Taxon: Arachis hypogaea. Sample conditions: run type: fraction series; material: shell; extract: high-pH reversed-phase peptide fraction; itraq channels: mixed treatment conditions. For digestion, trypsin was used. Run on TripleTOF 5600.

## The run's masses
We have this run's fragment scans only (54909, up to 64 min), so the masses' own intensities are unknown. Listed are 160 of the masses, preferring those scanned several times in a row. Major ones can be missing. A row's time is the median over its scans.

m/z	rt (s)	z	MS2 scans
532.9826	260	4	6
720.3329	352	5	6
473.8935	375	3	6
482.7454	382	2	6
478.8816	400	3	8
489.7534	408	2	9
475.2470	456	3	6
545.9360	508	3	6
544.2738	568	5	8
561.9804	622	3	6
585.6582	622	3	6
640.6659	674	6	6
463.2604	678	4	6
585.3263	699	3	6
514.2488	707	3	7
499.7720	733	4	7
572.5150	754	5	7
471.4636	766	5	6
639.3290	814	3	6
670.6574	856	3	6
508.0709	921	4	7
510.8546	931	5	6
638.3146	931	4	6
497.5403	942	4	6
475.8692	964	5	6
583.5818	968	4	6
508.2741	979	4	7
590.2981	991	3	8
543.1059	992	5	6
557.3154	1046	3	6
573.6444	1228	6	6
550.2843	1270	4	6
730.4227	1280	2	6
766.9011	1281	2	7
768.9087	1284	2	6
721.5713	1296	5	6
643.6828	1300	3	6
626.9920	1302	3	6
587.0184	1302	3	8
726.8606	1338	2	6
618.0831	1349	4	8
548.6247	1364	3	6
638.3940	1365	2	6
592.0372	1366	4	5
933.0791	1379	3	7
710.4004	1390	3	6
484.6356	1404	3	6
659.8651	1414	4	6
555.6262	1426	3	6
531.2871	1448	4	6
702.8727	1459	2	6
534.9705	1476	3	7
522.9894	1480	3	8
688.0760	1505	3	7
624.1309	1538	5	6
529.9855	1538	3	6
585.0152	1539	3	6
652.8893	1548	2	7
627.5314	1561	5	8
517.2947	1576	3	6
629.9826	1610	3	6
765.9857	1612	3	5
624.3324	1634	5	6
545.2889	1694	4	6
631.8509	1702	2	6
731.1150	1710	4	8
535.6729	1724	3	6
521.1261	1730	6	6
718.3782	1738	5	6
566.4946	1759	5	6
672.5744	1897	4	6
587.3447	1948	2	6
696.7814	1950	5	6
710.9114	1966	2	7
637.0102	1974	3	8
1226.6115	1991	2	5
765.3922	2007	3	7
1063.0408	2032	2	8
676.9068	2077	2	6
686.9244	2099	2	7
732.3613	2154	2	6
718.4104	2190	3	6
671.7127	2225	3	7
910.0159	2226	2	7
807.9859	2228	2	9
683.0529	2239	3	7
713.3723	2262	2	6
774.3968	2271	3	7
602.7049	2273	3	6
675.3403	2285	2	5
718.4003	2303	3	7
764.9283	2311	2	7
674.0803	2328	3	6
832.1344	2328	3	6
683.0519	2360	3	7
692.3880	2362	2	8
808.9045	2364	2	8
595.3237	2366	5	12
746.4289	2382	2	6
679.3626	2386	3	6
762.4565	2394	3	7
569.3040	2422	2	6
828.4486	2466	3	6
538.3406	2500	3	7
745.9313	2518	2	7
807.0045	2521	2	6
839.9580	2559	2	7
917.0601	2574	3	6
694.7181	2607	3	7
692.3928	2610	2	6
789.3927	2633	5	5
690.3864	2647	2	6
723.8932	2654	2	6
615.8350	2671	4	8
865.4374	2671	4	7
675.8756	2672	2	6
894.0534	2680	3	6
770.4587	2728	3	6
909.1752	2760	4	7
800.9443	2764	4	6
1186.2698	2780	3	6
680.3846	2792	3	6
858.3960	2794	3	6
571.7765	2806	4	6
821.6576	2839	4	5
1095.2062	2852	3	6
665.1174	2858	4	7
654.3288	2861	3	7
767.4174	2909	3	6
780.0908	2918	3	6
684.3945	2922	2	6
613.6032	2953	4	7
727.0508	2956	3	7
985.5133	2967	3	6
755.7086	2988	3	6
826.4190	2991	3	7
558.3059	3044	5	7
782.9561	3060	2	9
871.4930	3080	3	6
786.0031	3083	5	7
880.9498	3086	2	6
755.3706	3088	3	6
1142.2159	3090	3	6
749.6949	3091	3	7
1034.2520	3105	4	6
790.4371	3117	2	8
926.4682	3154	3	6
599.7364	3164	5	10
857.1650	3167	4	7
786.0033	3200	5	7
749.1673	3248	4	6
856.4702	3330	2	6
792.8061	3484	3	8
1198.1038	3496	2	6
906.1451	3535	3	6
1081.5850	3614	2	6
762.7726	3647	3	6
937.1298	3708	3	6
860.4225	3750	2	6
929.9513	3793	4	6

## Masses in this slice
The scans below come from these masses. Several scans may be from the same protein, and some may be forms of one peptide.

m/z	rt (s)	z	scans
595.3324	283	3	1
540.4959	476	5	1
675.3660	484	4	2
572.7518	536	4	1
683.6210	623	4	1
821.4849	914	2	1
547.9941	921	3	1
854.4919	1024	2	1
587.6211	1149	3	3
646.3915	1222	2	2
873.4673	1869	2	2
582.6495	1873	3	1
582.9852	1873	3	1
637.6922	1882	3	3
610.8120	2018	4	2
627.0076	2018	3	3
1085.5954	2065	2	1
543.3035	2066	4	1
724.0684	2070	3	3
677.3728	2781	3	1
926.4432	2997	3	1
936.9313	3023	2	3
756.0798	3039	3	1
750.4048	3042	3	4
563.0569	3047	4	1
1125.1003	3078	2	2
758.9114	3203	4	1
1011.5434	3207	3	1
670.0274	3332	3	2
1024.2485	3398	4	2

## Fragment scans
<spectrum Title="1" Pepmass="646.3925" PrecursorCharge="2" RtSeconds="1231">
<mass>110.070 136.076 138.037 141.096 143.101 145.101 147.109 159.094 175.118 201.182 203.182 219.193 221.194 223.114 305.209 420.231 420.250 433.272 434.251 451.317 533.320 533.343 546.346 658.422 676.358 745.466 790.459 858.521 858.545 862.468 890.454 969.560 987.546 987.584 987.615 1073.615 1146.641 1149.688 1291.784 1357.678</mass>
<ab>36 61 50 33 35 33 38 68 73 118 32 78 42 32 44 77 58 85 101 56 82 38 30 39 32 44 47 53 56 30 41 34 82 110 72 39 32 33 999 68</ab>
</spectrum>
What each peak is: 175.118 = y1, 434.251 = b1, 658.422 = y6, 745.466 = y7, 790.459 = b5, 858.545 = y8, 1291.784 = precursor
Likeliest peptide: [+304.2054]-ELSGVILTR
ID confidence: very likely
Source protein: AP complex subunit sigma (Ahy_A06g029061, A0A444YQS0)

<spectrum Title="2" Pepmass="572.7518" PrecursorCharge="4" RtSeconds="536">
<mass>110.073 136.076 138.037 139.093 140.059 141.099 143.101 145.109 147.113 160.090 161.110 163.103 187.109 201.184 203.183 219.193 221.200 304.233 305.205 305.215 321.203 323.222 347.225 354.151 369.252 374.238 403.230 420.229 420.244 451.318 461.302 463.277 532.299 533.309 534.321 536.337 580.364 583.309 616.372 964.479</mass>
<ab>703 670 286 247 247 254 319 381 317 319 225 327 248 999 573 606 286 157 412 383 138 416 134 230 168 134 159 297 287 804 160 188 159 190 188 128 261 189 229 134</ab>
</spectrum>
What each peak is: 136.076 = imm Y, 305.215 = whole tag, 451.318 = y1, 580.364 = y2, 583.309 = b2
Likeliest peptide: [+304.2054]-YDDSSESDSSTDDEK[+304.2054]
ID confidence: toss-up
Source protein: CWF21 domain-containing protein (Ahy_A06g030336, A0A445CVX5), if the peptide is right

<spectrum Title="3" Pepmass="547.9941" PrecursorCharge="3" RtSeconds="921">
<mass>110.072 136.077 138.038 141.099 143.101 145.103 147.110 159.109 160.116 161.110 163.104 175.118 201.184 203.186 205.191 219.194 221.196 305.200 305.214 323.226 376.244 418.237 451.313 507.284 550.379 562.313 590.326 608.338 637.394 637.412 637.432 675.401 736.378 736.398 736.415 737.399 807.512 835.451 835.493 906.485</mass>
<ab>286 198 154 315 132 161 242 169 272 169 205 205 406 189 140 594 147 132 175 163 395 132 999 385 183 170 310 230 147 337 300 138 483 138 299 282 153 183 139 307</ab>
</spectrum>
What each peak is: 376.244 = b1, 451.313 = y1, 507.284 = b2, 550.379 = y2, 590.326 = b3-18, 608.338 = b3, 637.412 = y3, 736.398 = b4, 807.512 = y5, 835.451 = b5, 906.485 = b6
Likeliest peptide: [+304.2054]-AMTQVAVSVK[+304.2054]
ID confidence: near certain
Source protein: Protein DETOXIFICATION (Ahy_B09g099920, A0A444XV78)

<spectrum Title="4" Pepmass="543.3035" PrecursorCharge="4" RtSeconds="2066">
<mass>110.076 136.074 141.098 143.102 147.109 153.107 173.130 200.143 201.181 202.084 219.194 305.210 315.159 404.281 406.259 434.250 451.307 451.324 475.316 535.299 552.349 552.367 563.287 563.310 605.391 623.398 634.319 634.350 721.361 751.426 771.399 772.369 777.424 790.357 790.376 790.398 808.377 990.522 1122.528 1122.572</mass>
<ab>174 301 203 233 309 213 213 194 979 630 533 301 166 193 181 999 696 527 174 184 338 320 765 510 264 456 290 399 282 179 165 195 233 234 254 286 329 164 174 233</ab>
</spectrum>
What each peak is: 305.210 = whole tag, 406.259 = a1, 434.250 = b1, 451.324 = y1, 535.299 = a2, 552.367 = y2, 563.287 = b2, 605.391 = y3-18, 623.398 = y3, 634.319 = b3, 721.361 = b4, 790.398 = b5-18, 808.377 = b5, 990.522 = b7-18, 1122.572 = b8
Likeliest peptide: [+304.2054]-EEASSISNIIAQATK[+304.2054]
ID confidence: near certain
Source protein: AP complex subunit sigma (Ahy_A06g029061, A0A444YQS0)

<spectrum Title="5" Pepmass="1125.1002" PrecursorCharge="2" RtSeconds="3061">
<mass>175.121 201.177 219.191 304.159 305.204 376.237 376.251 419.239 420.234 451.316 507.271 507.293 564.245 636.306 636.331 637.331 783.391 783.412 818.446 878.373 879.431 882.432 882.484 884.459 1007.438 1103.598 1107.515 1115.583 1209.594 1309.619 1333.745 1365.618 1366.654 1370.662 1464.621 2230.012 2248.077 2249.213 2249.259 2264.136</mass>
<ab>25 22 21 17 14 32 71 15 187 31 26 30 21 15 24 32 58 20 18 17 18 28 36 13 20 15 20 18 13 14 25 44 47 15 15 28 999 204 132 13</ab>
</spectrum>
What each peak is: 175.121 = y1, 419.239 = y3, 420.234 = b1, 818.446 = y8, 1333.745 = y13, 2249.213 = precursor
Likeliest peptide: [+304.2054]-DPNATIVMLATGTGIAPFR
ID confidence: very likely
Source protein: Ferredoxin--NADP reductase, chloroplastic (Ahy_A01g003976, A0A445EUV7)

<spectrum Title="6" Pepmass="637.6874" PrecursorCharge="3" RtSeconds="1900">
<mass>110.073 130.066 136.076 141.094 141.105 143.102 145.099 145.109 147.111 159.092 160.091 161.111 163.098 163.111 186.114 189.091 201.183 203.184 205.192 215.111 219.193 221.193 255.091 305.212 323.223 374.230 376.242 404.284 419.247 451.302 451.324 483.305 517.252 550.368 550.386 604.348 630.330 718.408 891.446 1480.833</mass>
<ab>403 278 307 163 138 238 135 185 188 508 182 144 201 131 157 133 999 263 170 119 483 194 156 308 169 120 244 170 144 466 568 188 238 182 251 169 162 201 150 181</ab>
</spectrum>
What each peak is: none
Likeliest peptide: no peptide assigned

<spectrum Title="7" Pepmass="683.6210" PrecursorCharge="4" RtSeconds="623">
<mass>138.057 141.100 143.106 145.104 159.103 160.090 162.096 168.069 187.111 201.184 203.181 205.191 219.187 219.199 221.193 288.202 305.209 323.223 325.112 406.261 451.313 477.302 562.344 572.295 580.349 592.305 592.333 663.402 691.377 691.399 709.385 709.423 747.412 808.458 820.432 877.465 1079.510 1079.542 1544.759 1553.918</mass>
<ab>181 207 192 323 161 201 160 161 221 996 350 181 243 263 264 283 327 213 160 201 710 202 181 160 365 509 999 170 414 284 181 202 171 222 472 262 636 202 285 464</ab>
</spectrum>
What each peak is: 406.261 = b1, 451.313 = y1, 477.302 = b2, 562.344 = y2-18, 592.333 = b3, 663.402 = a4, 691.399 = b4, 808.458 = y4, 820.432 = b5, 877.465 = b6, 1079.510 = b8, 1553.918 = y8
Likeliest peptide: [+304.2054]-TADVEGSDVAQNK[+304.2054]VEEK[+304.2054]
ID confidence: near certain
Source protein: MBD domain-containing protein (Ahy_B01g055378, A0A445AW10)

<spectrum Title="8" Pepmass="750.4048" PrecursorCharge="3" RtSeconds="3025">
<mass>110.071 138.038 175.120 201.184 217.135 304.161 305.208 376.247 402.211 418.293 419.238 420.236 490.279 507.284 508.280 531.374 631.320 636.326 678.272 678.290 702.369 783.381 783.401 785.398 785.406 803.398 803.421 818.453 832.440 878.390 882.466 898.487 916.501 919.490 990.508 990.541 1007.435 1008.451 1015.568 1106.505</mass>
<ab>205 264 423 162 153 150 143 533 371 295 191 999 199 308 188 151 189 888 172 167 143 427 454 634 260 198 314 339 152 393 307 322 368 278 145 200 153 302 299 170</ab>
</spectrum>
The same neutral mass as scan 5, in a different charge state. Recurring here: scan 5's b1, y1, y3 and y8.
What each peak is: 175.120 = y1, 402.211 = y3-17, 419.238 = y3, 420.236 = b1, 490.279 = y4, 702.369 = b4, 785.406 = b5-18, 803.421 = b5, 818.453 = y8, 898.487 = b6-18, 916.501 = b6, 919.490 = y9, 990.541 = y10, 1015.568 = b7
Likeliest peptide: [+304.2054]-DPNATIVMLATGTGIAPFR
ID confidence: near certain
Source protein: Ferredoxin--NADP reductase, chloroplastic (Ahy_A01g003976, A0A445EUV7)
Apparently also in the isolation window: [+304.2054]-AMEFVGTTVESLNMEER/3 at m/z 749.69, with 304.161 = y2, 507.284 = b2, 636.326 = b3, 678.290 = y5, 783.401 = b4, 882.466 = b5, 1106.505 = y9

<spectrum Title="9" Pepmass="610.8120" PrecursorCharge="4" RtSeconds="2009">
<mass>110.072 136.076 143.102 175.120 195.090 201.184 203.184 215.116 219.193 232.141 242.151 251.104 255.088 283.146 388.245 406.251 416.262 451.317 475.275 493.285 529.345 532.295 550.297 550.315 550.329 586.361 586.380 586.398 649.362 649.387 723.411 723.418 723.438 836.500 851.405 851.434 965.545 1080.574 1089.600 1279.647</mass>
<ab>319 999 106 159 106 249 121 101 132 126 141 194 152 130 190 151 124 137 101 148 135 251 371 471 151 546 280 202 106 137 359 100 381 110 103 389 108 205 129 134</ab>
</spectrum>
What each peak is: 110.072 = imm H, 136.076 = imm Y, 175.120 = y1, 215.116 = y2-17, 232.141 = y2, 416.262 = y4, 475.275 = b2-18, 493.285 = b2, 529.345 = y5, 532.295 = b3-18, 550.315 = b3, 586.361 = y6, 649.387 = b4, 723.418 = y7, 836.500 = y8, 851.434 = b6, 965.545 = y9, 1080.574 = y10
Likeliest peptide: [+304.2054]-TSGVSDYFAQDELHGLALGR
ID confidence: near certain
Source protein: methylcrotonoyl-CoA carboxylase (Ahy_B10g103347, A0A444X3D6)

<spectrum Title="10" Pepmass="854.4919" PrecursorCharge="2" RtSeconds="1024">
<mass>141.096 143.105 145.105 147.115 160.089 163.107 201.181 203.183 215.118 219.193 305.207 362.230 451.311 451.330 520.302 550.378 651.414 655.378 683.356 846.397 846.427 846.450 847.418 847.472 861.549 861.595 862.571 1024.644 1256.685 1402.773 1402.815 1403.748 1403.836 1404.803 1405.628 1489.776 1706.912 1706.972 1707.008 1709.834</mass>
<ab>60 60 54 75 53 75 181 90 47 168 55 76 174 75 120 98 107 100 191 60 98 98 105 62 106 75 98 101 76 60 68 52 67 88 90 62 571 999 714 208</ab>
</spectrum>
What each peak is: 362.230 = b1, 451.311 = y1, 520.302 = b3, 550.378 = y2, 683.356 = b4, 846.427 = b5, 861.549 = y5, 1024.644 = y6, 1256.685 = b9, 1706.972 = precursor
Likeliest peptide: [+304.2054]-GGTYYPITVK[+304.2054] via the M+1 peak
ID confidence: near certain
Source protein: methylcrotonoyl-CoA carboxylase (Ahy_B10g103347, A0A444X3D6)

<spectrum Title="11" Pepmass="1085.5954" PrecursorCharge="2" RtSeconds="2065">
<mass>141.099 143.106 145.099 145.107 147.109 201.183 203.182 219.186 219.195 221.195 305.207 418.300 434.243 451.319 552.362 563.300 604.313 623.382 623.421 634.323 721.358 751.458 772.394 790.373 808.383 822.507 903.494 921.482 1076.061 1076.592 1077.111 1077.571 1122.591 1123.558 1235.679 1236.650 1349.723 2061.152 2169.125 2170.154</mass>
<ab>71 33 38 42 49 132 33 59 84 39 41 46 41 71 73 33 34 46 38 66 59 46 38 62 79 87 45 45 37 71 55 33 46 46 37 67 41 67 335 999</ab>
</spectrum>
The same neutral mass as scan 4, in a different charge state and at about the same time. Recurring here: scan 4's b2, b3, b4, b5, y1 and y2.
What each peak is: 451.319 = y1, 552.362 = y2, 563.300 = b2, 634.323 = b3, 721.358 = b4, 751.458 = y4, 790.373 = b5-18, 808.383 = b5, 822.507 = y5, 921.482 = b6, 1076.592 = precursor-18(2+), 1077.111 = precursor-17(2+)
Likeliest peptide: [+304.2054]-EEASSISNIIAQATK[+304.2054]
ID confidence: near certain
Source protein: AP complex subunit sigma (Ahy_A06g029061, A0A444YQS0)

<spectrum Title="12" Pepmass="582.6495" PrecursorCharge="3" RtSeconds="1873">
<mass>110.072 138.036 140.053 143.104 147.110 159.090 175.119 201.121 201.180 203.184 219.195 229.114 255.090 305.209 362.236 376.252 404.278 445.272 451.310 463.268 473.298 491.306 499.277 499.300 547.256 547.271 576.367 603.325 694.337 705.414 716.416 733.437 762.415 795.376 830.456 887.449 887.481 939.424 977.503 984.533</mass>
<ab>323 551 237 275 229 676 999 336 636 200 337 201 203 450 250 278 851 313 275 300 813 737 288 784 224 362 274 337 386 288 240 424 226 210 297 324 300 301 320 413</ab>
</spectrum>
What each peak is: 159.090 = imm W, 175.119 = y1, 362.236 = b1, 445.272 = b2-18, 576.367 = b3, 603.325 = y4, 705.414 = b4, 716.416 = y5, 830.456 = y7, 887.481 = y8, 984.533 = y9
Likeliest peptide: [+304.2054]-GTLEGPGGGIEWLR
ID confidence: near certain
Source protein: Uncharacterized protein (Ahy_A03g012384, A0A445DTA5)

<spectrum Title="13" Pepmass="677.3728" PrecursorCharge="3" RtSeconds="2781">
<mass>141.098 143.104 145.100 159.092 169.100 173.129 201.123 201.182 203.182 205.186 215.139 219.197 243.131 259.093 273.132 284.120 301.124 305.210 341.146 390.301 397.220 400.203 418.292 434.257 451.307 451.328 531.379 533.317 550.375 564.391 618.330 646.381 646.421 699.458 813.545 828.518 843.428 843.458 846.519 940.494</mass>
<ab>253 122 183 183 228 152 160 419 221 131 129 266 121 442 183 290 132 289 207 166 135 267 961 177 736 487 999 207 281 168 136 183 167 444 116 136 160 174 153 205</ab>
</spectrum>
What each peak is: 305.210 = whole tag, 434.257 = b1, 533.317 = b2, 618.330 = y5, 828.518 = b5-18, 843.458 = y8, 846.519 = b5, 940.494 = y9
Likeliest peptide: [+304.2054]-EVLLSMLPPGAPAQFR
ID confidence: likely
Source protein: Beta-carotene isomerase D27-like C-terminal domain-containing protein (Ahy_A04g021583, A0A445DKS5), if the peptide is right

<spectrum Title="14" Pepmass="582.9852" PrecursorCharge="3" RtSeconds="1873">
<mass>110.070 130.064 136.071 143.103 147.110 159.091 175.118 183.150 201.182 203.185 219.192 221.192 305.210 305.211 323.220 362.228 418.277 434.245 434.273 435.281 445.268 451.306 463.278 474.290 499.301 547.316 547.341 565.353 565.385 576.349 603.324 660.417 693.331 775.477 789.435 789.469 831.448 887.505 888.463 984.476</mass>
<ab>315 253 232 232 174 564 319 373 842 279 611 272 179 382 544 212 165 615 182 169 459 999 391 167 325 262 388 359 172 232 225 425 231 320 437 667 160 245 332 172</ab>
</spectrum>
What each peak is: 159.091 = imm W, 175.118 = y1, 305.211 = whole tag, 362.228 = b1, 435.281 = a2, 445.268 = b2-18, 463.278 = b2, 474.290 = y3, 603.324 = y4
Likeliest peptide: [+304.2054]-GTLEGPGGGIEWLR via the M+1 peak
ID confidence: toss-up
Source protein: Uncharacterized protein (Ahy_A03g012384, A0A445DTA5), if the peptide is right

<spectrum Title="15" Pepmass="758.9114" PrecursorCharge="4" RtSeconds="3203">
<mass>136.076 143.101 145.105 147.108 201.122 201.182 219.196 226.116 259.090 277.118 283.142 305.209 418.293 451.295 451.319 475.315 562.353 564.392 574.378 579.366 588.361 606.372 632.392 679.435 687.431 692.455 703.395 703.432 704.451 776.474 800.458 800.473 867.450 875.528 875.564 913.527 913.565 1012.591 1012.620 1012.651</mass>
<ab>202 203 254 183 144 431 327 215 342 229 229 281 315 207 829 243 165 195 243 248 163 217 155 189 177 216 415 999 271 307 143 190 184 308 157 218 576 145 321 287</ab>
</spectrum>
What each peak is: 305.209 = whole tag, 418.293 = b1, 451.319 = y1, 475.315 = b2, 562.353 = y2-17, 574.378 = b3, 579.366 = y2, 692.455 = y3, 703.432 = b4, 800.473 = b5, 913.565 = b6, 1012.620 = b7
Likeliest peptide: [+304.2054]-LGVEPLVFELDEMGPQGPQLQK[+304.2054]
ID confidence: very likely
Source protein: Electron transporter/thiol-disulfide exchange intermediate protein (Ahy_B02g058964, B4UW61)

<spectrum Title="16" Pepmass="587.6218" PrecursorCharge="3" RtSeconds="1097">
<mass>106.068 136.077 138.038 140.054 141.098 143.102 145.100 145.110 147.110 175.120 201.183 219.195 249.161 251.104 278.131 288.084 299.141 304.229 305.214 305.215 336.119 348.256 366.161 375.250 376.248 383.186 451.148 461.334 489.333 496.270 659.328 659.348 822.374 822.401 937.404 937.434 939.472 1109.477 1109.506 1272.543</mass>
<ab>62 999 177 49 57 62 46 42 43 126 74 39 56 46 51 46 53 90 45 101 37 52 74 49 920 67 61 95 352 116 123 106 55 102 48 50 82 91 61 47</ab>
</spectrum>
What each peak is: none
Likeliest peptide: unassigned

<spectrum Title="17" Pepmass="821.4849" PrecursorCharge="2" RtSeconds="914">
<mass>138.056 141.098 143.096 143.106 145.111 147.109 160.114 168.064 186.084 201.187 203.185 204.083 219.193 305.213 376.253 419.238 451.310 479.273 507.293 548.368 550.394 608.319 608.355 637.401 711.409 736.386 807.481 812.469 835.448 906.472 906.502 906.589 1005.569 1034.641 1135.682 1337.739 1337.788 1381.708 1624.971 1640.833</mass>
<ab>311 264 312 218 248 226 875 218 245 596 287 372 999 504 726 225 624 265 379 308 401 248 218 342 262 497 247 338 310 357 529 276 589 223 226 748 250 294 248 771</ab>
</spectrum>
The same neutral mass as scan 3, in a different charge state and at about the same time. Recurring here: scan 3's b1, b2, b4, b6 and y1.
What each peak is: 305.213 = whole tag, 376.253 = b1, 451.310 = y1, 507.293 = b2, 550.394 = y2, 736.386 = b4, 906.502 = b6, 906.589 = y6, 1005.569 = b7, 1034.641 = y7, 1135.682 = y8
Likeliest peptide: [+304.2054]-AMTQVAVSVK[+304.2054]
ID confidence: near certain
Source protein: Protein DETOXIFICATION (Ahy_B09g099920, A0A444XV78)

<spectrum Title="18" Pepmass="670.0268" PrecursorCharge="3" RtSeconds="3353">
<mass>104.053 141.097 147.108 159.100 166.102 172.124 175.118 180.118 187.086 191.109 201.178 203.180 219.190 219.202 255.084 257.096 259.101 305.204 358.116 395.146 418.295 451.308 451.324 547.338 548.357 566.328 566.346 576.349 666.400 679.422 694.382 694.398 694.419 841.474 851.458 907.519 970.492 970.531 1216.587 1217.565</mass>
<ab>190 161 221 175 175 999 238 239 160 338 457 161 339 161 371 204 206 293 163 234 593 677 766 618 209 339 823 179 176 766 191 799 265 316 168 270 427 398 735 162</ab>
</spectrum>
What each peak is: 104.053 = imm M, 418.295 = b1, 451.324 = y1, 547.338 = b2, 566.346 = y2, 666.400 = a3, 679.422 = y3, 694.398 = b3, 841.474 = b4, 970.531 = b5, 1216.587 = b7
Likeliest peptide: [+304.2054]-LEFFEMDLLDK[+304.2054]
ID confidence: near certain
Source protein: NAD-dependent epimerase/dehydratase domain-containing protein (Ahy_A01g004331, A0A445EVS5)

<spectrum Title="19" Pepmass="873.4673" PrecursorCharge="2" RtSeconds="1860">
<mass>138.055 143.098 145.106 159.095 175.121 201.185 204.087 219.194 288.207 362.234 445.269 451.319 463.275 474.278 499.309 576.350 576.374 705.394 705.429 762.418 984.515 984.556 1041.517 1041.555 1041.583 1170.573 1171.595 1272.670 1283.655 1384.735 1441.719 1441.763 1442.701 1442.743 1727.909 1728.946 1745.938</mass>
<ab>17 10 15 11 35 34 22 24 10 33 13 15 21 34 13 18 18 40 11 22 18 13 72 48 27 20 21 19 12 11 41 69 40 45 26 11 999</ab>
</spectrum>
Same neutral mass as scan 12, in a different charge state and at about the same time. Shared peaks include scan 12's b1, b3, y1 and y9.
What each peak is: 175.121 = y1, 288.207 = y2, 362.234 = b1, 445.269 = b2-18, 463.275 = b2, 474.278 = y3, 576.374 = b3, 762.418 = b5, 984.515 = y9, 1041.555 = y10, 1170.573 = y11, 1272.670 = b11, 1283.655 = y12, 1384.735 = y13, 1745.938 = precursor
Likeliest peptide: [+304.2054]-GTLEGPGGGIEWLR
ID confidence: near certain
Source protein: Uncharacterized protein (Ahy_A03g012384, A0A445DTA5)

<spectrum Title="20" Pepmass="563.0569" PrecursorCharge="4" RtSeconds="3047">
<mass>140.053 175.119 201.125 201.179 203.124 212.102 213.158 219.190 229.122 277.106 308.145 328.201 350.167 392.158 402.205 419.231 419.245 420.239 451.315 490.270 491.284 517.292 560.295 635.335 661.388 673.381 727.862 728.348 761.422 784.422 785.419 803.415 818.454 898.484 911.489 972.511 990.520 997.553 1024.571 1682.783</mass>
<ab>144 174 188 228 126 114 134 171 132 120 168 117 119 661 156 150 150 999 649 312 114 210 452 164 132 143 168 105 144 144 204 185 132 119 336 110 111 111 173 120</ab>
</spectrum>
Same neutral mass as scan 8, in a different charge state and at about the same time. Shared peaks include that scan's b1, b5, y1, y3, y4, y8 and y10.
What each peak is: 175.119 = y1, 419.245 = y3, 420.239 = b1, 490.270 = y4, 517.292 = b2, 761.422 = y7, 785.419 = b5-18, 803.415 = b5, 818.454 = y8, 898.484 = b6-18, 972.511 = y10-18, 990.520 = y10, 997.553 = b7-18
Likeliest peptide: [+304.2054]-DPNATIVMLATGTGIAPFR
ID confidence: near certain
Source protein: Ferredoxin--NADP reductase, chloroplastic (Ahy_A01g003976, A0A445EUV7)

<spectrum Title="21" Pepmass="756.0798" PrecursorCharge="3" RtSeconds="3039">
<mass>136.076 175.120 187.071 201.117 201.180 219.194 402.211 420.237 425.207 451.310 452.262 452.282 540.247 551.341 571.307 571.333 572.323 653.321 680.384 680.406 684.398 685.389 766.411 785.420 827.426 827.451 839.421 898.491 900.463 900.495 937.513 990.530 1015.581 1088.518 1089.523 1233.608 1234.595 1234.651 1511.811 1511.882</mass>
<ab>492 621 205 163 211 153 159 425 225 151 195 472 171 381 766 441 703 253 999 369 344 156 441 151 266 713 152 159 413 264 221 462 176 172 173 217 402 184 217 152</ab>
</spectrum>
What each peak is: 175.120 = y1, 402.211 = y3-17, 420.237 = b1, 785.420 = b5-18, 898.491 = b6-18, 990.530 = y10, 1015.581 = b7, 1233.608 = y12-17
Likeliest peptide: [+304.2054]-DPNATIVM[+15.9949]LATGTGIAPFR via the M+1 peak
ID confidence: toss-up
Source protein: Ferredoxin--NADP reductase, chloroplastic (Ahy_A01g003976, A0A445EUV7), if the peptide is right

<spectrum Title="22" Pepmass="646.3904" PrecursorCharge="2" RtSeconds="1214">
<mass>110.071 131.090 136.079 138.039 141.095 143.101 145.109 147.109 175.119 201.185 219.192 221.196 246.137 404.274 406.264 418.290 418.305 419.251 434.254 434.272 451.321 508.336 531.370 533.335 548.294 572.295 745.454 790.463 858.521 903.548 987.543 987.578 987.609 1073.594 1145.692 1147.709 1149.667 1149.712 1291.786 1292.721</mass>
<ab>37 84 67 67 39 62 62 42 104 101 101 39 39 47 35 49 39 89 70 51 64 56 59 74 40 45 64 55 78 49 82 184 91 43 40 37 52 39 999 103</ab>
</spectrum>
The same precursor as scan 1 and at about the same time. The peaks in common include scan 1's b1, b5, y1 and y7.
What each peak is: 175.119 = y1, 406.264 = a1, 434.254 = b1, 745.454 = y7, 790.463 = b5, 903.548 = b6, 1291.786 = precursor
Likeliest peptide: [+304.2054]-ELSGVILTR
ID confidence: very likely
Source protein: AP complex subunit sigma (Ahy_A06g029061, A0A444YQS0)

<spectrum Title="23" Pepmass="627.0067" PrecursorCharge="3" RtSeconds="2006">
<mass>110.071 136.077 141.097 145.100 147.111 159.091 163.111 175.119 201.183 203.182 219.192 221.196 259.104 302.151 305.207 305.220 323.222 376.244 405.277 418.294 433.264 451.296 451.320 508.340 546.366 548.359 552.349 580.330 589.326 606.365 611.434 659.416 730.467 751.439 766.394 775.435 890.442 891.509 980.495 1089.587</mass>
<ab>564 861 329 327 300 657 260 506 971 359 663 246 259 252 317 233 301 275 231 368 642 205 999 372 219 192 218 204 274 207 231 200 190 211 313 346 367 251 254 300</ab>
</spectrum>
What each peak is: 175.119 = y1, 405.277 = a1, 433.264 = b1, 546.366 = b2, 589.326 = y5, 730.467 = b4, 775.435 = y7, 890.442 = y8
Likeliest peptide: [+304.2054]-QILAMQDSVTALER
ID confidence: near certain
Source protein: Delta(3,5)-Delta(2,4)-dienoyl-CoA isomerase (Ahy_B09g099411, A0A444XTN5)

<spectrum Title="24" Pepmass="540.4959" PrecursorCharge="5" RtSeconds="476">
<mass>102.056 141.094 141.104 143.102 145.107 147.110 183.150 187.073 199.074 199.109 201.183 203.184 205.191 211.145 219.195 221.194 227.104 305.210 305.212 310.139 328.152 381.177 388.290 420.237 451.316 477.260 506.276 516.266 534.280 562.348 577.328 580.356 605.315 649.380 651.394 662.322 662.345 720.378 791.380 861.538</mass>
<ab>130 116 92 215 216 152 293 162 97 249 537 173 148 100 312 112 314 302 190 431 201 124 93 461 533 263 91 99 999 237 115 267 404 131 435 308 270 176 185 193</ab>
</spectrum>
What each peak is: 102.056 = imm E, 183.150 = int(PI-28), 211.145 = int(PI), 305.210 = whole tag, 420.237 = b1, 451.316 = y1, 477.260 = b2, 516.266 = b3-18, 534.280 = b3, 562.348 = y2-18, 580.356 = y2, 605.315 = b4, 649.380 = int(SEK[+304.2054]), 651.394 = y3, 662.345 = b5, 720.378 = b9(2+), 791.380 = b6, 861.538 = y5
Likeliest peptide: [+304.2054]-DGGAGESEK[+304.2054]PETAPIAEK[+304.2054]
ID confidence: near certain
Source protein: a variant or close relative of MBD domain-containing protein (Ahy_B01g055378, A0A445AW10)

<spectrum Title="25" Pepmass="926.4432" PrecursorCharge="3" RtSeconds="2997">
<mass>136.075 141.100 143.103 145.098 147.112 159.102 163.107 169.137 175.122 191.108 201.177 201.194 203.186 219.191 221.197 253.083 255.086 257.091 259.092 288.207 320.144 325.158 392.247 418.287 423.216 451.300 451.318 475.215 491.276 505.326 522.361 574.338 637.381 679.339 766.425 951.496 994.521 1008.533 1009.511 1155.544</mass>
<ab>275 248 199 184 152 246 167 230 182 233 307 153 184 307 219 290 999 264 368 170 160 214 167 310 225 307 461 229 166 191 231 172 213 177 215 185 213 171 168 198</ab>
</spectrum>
What each peak is: 175.122 = y1, 288.207 = y2, 392.247 = b1
Likeliest peptide: [+304.2054]-SAGNIVVNWFDRC[+57.0215]NEM[+15.9949]FEIR
ID confidence: long shot
Source protein: Protein FAR1-RELATED SEQUENCE (Ahy_B05g079419, A0A444Z9U0), if the peptide is right

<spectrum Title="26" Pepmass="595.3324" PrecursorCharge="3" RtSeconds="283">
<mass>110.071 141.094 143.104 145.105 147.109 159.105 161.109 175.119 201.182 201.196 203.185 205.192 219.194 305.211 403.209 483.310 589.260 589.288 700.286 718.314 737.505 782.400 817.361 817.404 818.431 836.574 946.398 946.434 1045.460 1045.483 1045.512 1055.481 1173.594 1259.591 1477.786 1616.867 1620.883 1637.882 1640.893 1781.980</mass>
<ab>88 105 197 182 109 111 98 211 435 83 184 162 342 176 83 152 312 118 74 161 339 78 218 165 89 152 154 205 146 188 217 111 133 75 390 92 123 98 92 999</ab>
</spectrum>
What each peak is: 175.119 = y1, 305.211 = whole tag, 403.209 = y3, 483.310 = b3(2+), 589.260 = y5, 700.286 = y6-18, 718.314 = y6, 737.505 = b1, 817.361 = y7, 836.574 = b2, 946.434 = y8, 1045.483 = y9, 1781.980 = precursor
Likeliest peptide: [+304.2054]-K[+304.2054]VEVEGENNR via the M+2 peak
ID confidence: near certain
Source protein: MBD domain-containing protein (Ahy_B01g055378, A0A445AW10)

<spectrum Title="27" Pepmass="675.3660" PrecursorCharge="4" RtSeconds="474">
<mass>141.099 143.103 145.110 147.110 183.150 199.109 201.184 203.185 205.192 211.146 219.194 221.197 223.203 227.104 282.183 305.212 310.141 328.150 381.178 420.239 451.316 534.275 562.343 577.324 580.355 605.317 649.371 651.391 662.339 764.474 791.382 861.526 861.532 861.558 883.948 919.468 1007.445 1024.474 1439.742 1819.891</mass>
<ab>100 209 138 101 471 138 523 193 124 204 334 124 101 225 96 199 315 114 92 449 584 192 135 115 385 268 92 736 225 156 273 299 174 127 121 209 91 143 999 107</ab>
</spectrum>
The same neutral mass as scan 24, in a different charge state and at about the same time. Recurring here: that scan's b3, b4, b5, b6, y1, y2, y3 and y5.
What each peak is: 305.212 = whole tag, 310.141 = int(PET-18), 328.150 = int(PET), 420.239 = b1, 451.316 = y1, 534.275 = b3, 562.343 = y2-18, 577.324 = a4, 580.355 = y2, 605.317 = b4, 651.391 = y3, 662.339 = b5, 764.474 = y4, 791.382 = b6, 861.532 = y5, 883.948 = b12(2+), 919.468 = b13(2+), 1007.445 = b8, 1439.742 = b9, 1819.891 = b13-18
Likeliest peptide: [+304.2054]-DGGAGESEK[+304.2054]PETAPIAEK[+304.2054]
ID confidence: near certain
Source protein: a variant or close relative of MBD domain-containing protein (Ahy_B01g055378, A0A445AW10)

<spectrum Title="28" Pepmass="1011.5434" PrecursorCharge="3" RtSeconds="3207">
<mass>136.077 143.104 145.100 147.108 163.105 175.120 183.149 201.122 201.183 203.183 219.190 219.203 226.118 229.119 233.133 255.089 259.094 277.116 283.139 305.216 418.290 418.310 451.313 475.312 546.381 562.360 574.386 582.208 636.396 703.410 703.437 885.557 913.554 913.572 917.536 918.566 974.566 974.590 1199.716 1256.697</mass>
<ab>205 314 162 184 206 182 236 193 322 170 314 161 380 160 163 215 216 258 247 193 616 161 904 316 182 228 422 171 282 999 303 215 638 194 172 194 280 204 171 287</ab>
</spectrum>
Same neutral mass as scan 15, at another charge and at about the same time. Recurring here: that scan's b1, b2, b3, b4, b6 and y1.
What each peak is: 283.139 = int(GPQ), 418.290 = b1, 451.313 = y1, 475.312 = b2, 562.360 = y2-17, 574.386 = b3, 703.437 = b4, 913.572 = b6, 974.590 = y6, 1199.716 = y8
Likeliest peptide: [+304.2054]-LGVEPLVFELDEMGPQGPQLQK[+304.2054]
ID confidence: very likely
Source protein: Electron transporter/thiol-disulfide exchange intermediate protein (Ahy_B02g058964, B4UW61)

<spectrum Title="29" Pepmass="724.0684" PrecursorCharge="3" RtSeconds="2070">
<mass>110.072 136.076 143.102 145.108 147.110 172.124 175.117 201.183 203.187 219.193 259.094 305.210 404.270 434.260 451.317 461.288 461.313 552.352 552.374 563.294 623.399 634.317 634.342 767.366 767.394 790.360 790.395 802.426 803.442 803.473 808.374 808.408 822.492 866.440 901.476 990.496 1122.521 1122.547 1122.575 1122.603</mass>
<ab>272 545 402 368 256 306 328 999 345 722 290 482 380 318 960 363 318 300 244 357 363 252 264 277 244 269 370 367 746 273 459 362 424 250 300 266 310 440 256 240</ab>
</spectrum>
Same neutral mass as scan 4, in a different charge state and at about the same time. Shared peaks include scan 4's b1, b2, b8, y1, y2 and y3.
What each peak is: 305.210 = whole tag, 434.260 = b1, 451.317 = y1, 552.374 = y2, 563.294 = b2, 623.399 = y3, 634.342 = b3, 790.395 = b5-18, 808.408 = b5, 822.492 = y5, 990.496 = b7-18, 1122.547 = b8
Likeliest peptide: [+304.2054]-EEASSISNIIAQATK[+304.2054]
ID confidence: near certain
Source protein: AP complex subunit sigma (Ahy_A06g029061, A0A444YQS0)

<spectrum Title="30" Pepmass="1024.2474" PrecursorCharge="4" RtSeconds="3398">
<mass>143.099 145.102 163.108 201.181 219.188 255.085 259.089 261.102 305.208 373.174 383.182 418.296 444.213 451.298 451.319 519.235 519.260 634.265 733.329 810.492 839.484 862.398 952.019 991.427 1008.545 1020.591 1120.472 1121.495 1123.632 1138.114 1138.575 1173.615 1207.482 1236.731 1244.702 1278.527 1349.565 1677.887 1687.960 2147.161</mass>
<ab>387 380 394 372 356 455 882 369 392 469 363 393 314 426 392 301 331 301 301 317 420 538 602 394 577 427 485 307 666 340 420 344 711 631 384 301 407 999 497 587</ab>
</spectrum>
What each peak is: 418.296 = b1, 519.260 = y4, 862.398 = y7, 952.019 = b15(2+), 991.427 = y8, 1008.545 = b16(2+), 1120.472 = y9, 1123.632 = b7, 1138.114 = b18(2+), 1236.731 = b8, 1278.527 = y11, 1349.565 = y12, 2147.161 = b17
Likeliest peptide: [+304.2054]-LAQLQHQLPTNEPGALMQLVEEAASEEEVDQDTR
ID confidence: very likely
Source protein: BRCT domain-containing protein (Ahy_A10g047294, A0A445B265)

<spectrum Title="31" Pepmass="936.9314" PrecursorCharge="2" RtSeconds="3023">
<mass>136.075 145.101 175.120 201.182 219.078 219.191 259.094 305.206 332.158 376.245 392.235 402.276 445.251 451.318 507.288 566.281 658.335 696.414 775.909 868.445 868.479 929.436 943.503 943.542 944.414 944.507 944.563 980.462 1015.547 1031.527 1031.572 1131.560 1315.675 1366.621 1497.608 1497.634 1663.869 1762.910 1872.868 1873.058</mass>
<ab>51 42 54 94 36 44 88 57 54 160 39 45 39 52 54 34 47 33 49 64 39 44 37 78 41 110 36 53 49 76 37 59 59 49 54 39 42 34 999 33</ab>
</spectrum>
What each peak is: 175.120 = y1, 376.245 = b1, 507.288 = b2, 929.436 = b6, 944.414 = y7, 1497.634 = y12, 1872.868 = precursor
Likeliest peptide: [+304.2054]-AMSGFMFFSQMER
ID confidence: very likely
Source protein: FACT complex subunit SSRP1 (Ahy_B10g105445, A0A444X808)

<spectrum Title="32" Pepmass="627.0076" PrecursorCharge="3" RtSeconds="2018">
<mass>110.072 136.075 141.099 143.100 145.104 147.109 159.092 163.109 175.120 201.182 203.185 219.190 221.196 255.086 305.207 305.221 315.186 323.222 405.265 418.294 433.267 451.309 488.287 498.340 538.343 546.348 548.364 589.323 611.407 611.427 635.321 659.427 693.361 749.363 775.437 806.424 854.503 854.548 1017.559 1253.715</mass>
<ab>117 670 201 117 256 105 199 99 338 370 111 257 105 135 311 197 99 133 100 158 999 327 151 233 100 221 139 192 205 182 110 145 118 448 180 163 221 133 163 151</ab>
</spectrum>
The same precursor as scan 23 and at about the same time. The peaks in common include scan 23's b1, y1, y5 and y7.
What each peak is: 175.120 = y1, 305.207 = whole tag, 405.265 = a1, 433.267 = b1, 488.287 = y4, 546.348 = b2, 589.323 = y5, 659.427 = b3, 775.437 = y7
Likeliest peptide: [+304.2054]-QILAMQDSVTALER
ID confidence: near certain
Source protein: Delta(3,5)-Delta(2,4)-dienoyl-CoA isomerase (Ahy_B09g099411, A0A444XTN5)

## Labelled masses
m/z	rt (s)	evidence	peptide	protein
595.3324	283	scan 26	[+304.2054]-K[+304.2054]VEVEGENNR via the M+2 peak	MBD domain-containing protein (A0A445AW10)
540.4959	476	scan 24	[+304.2054]-DGGAGESEK[+304.2054]PETAPIAEK[+304.2054]	a variant or close relative of MBD domain-containing protein (A0A445AW10)
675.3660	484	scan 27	[+304.2054]-DGGAGESEK[+304.2054]PETAPIAEK[+304.2054]	a variant or close relative of MBD domain-containing protein (A0A445AW10)
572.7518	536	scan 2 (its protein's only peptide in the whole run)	[+304.2054]-YDDSSESDSSTDDEK[+304.2054] (only a guess)	CWF21 domain-containing protein (A0A445CVX5), if the peptide is right (rests on one peptide)
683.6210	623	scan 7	[+304.2054]-TADVEGSDVAQNK[+304.2054]VEEK[+304.2054]	MBD domain-containing protein (A0A445AW10)
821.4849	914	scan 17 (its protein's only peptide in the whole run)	[+304.2054]-AMTQVAVSVK[+304.2054]	Protein DETOXIFICATION (A0A444XV78) (rests on one peptide)
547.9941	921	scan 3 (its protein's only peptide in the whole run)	[+304.2054]-AMTQVAVSVK[+304.2054]	Protein DETOXIFICATION (A0A444XV78) (rests on one peptide)
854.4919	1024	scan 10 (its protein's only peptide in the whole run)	[+304.2054]-GGTYYPITVK[+304.2054] via the M+1 peak	methylcrotonoyl-CoA carboxylase (A0A444X3D6) (rests on one peptide)
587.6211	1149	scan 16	unknown	-
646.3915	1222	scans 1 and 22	[+304.2054]-ELSGVILTR	AP complex subunit sigma (A0A444YQS0)
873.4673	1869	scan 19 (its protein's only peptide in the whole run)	[+304.2054]-GTLEGPGGGIEWLR	Uncharacterized protein (A0A445DTA5) (rests on one peptide)
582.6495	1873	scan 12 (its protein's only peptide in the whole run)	[+304.2054]-GTLEGPGGGIEWLR	Uncharacterized protein (A0A445DTA5) (rests on one peptide)
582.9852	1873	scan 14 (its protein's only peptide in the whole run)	[+304.2054]-GTLEGPGGGIEWLR via the M+1 peak (uncertain)	Uncharacterized protein (A0A445DTA5), if the peptide is right (rests on one peptide)
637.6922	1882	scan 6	unknown	-
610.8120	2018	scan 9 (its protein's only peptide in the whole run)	[+304.2054]-TSGVSDYFAQDELHGLALGR	methylcrotonoyl-CoA carboxylase (A0A444X3D6) (rests on one peptide)
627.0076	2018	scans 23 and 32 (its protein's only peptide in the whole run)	[+304.2054]-QILAMQDSVTALER	Delta(3,5)-Delta(2,4)-dienoyl-CoA isomerase (A0A444XTN5) (rests on one peptide)
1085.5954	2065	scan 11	[+304.2054]-EEASSISNIIAQATK[+304.2054]	AP complex subunit sigma (A0A444YQS0)
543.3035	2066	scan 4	[+304.2054]-EEASSISNIIAQATK[+304.2054]	AP complex subunit sigma (A0A444YQS0)
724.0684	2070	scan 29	[+304.2054]-EEASSISNIIAQATK[+304.2054]	AP complex subunit sigma (A0A444YQS0)
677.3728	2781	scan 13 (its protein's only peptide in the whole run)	[+304.2054]-EVLLSMLPPGAPAQFR (uncertain)	Beta-carotene isomerase D27-like C-terminal domain-containing protein (A0A445DKS5), if the peptide is right (rests on one peptide)
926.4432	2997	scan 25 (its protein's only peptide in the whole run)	[+304.2054]-SAGNIVVNWFDRC[+57.0215]NEM[+15.9949]FEIR (only a guess)	Protein FAR1-RELATED SEQUENCE (A0A444Z9U0), if the peptide is right (rests on one peptide)
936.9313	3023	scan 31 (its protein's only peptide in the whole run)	[+304.2054]-AMSGFMFFSQMER	FACT complex subunit SSRP1 (A0A444X808) (rests on one peptide)
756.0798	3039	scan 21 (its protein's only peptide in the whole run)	[+304.2054]-DPNATIVM[+15.9949]LATGTGIAPFR via the M+1 peak (uncertain)	Ferredoxin--NADP reductase, chloroplastic (A0A445EUV7), if the peptide is right (rests on one peptide)
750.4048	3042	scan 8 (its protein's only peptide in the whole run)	[+304.2054]-DPNATIVMLATGTGIAPFR	Ferredoxin--NADP reductase, chloroplastic (A0A445EUV7) (rests on one peptide)
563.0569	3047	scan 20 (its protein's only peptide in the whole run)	[+304.2054]-DPNATIVMLATGTGIAPFR	Ferredoxin--NADP reductase, chloroplastic (A0A445EUV7) (rests on one peptide)
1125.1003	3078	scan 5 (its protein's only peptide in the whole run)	[+304.2054]-DPNATIVMLATGTGIAPFR	Ferredoxin--NADP reductase, chloroplastic (A0A445EUV7) (rests on one peptide)
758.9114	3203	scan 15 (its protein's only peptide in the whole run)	[+304.2054]-LGVEPLVFELDEMGPQGPQLQK[+304.2054]	Electron transporter/thiol-disulfide exchange intermediate protein (B4UW61) (rests on one peptide)
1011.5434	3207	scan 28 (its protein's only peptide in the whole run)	[+304.2054]-LGVEPLVFELDEMGPQGPQLQK[+304.2054]	Electron transporter/thiol-disulfide exchange intermediate protein (B4UW61) (rests on one peptide)
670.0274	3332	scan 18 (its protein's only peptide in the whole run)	[+304.2054]-LEFFEMDLLDK[+304.2054]	NAD-dependent epimerase/dehydratase domain-containing protein (A0A445EVS5) (rests on one peptide)
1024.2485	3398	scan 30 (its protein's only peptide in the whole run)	[+304.2054]-LAQLQHQLPTNEPGALMQLVEEAASEEEVDQDTR	BRCT domain-containing protein (A0A445B265) (rests on one peptide)

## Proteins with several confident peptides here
- Scans 1, 4, 11, 22 and 29: 2 peptides of AP complex subunit sigma (Ahy_A06g029061, A0A444YQS0). These scans cover residues 34-42 and 147-161 of its 161 residues.
- Scans 7, 24, 26 and 27: 3 peptides of MBD domain-containing protein (Ahy_B01g055378, A0A445AW10) or of its close relatives.
- Scans 9 and 10: 2 peptides of methylcrotonoyl-CoA carboxylase (Ahy_B10g103347, A0A444X3D6). These scans cover residues 158-167 and 285-304 of its 595 residues.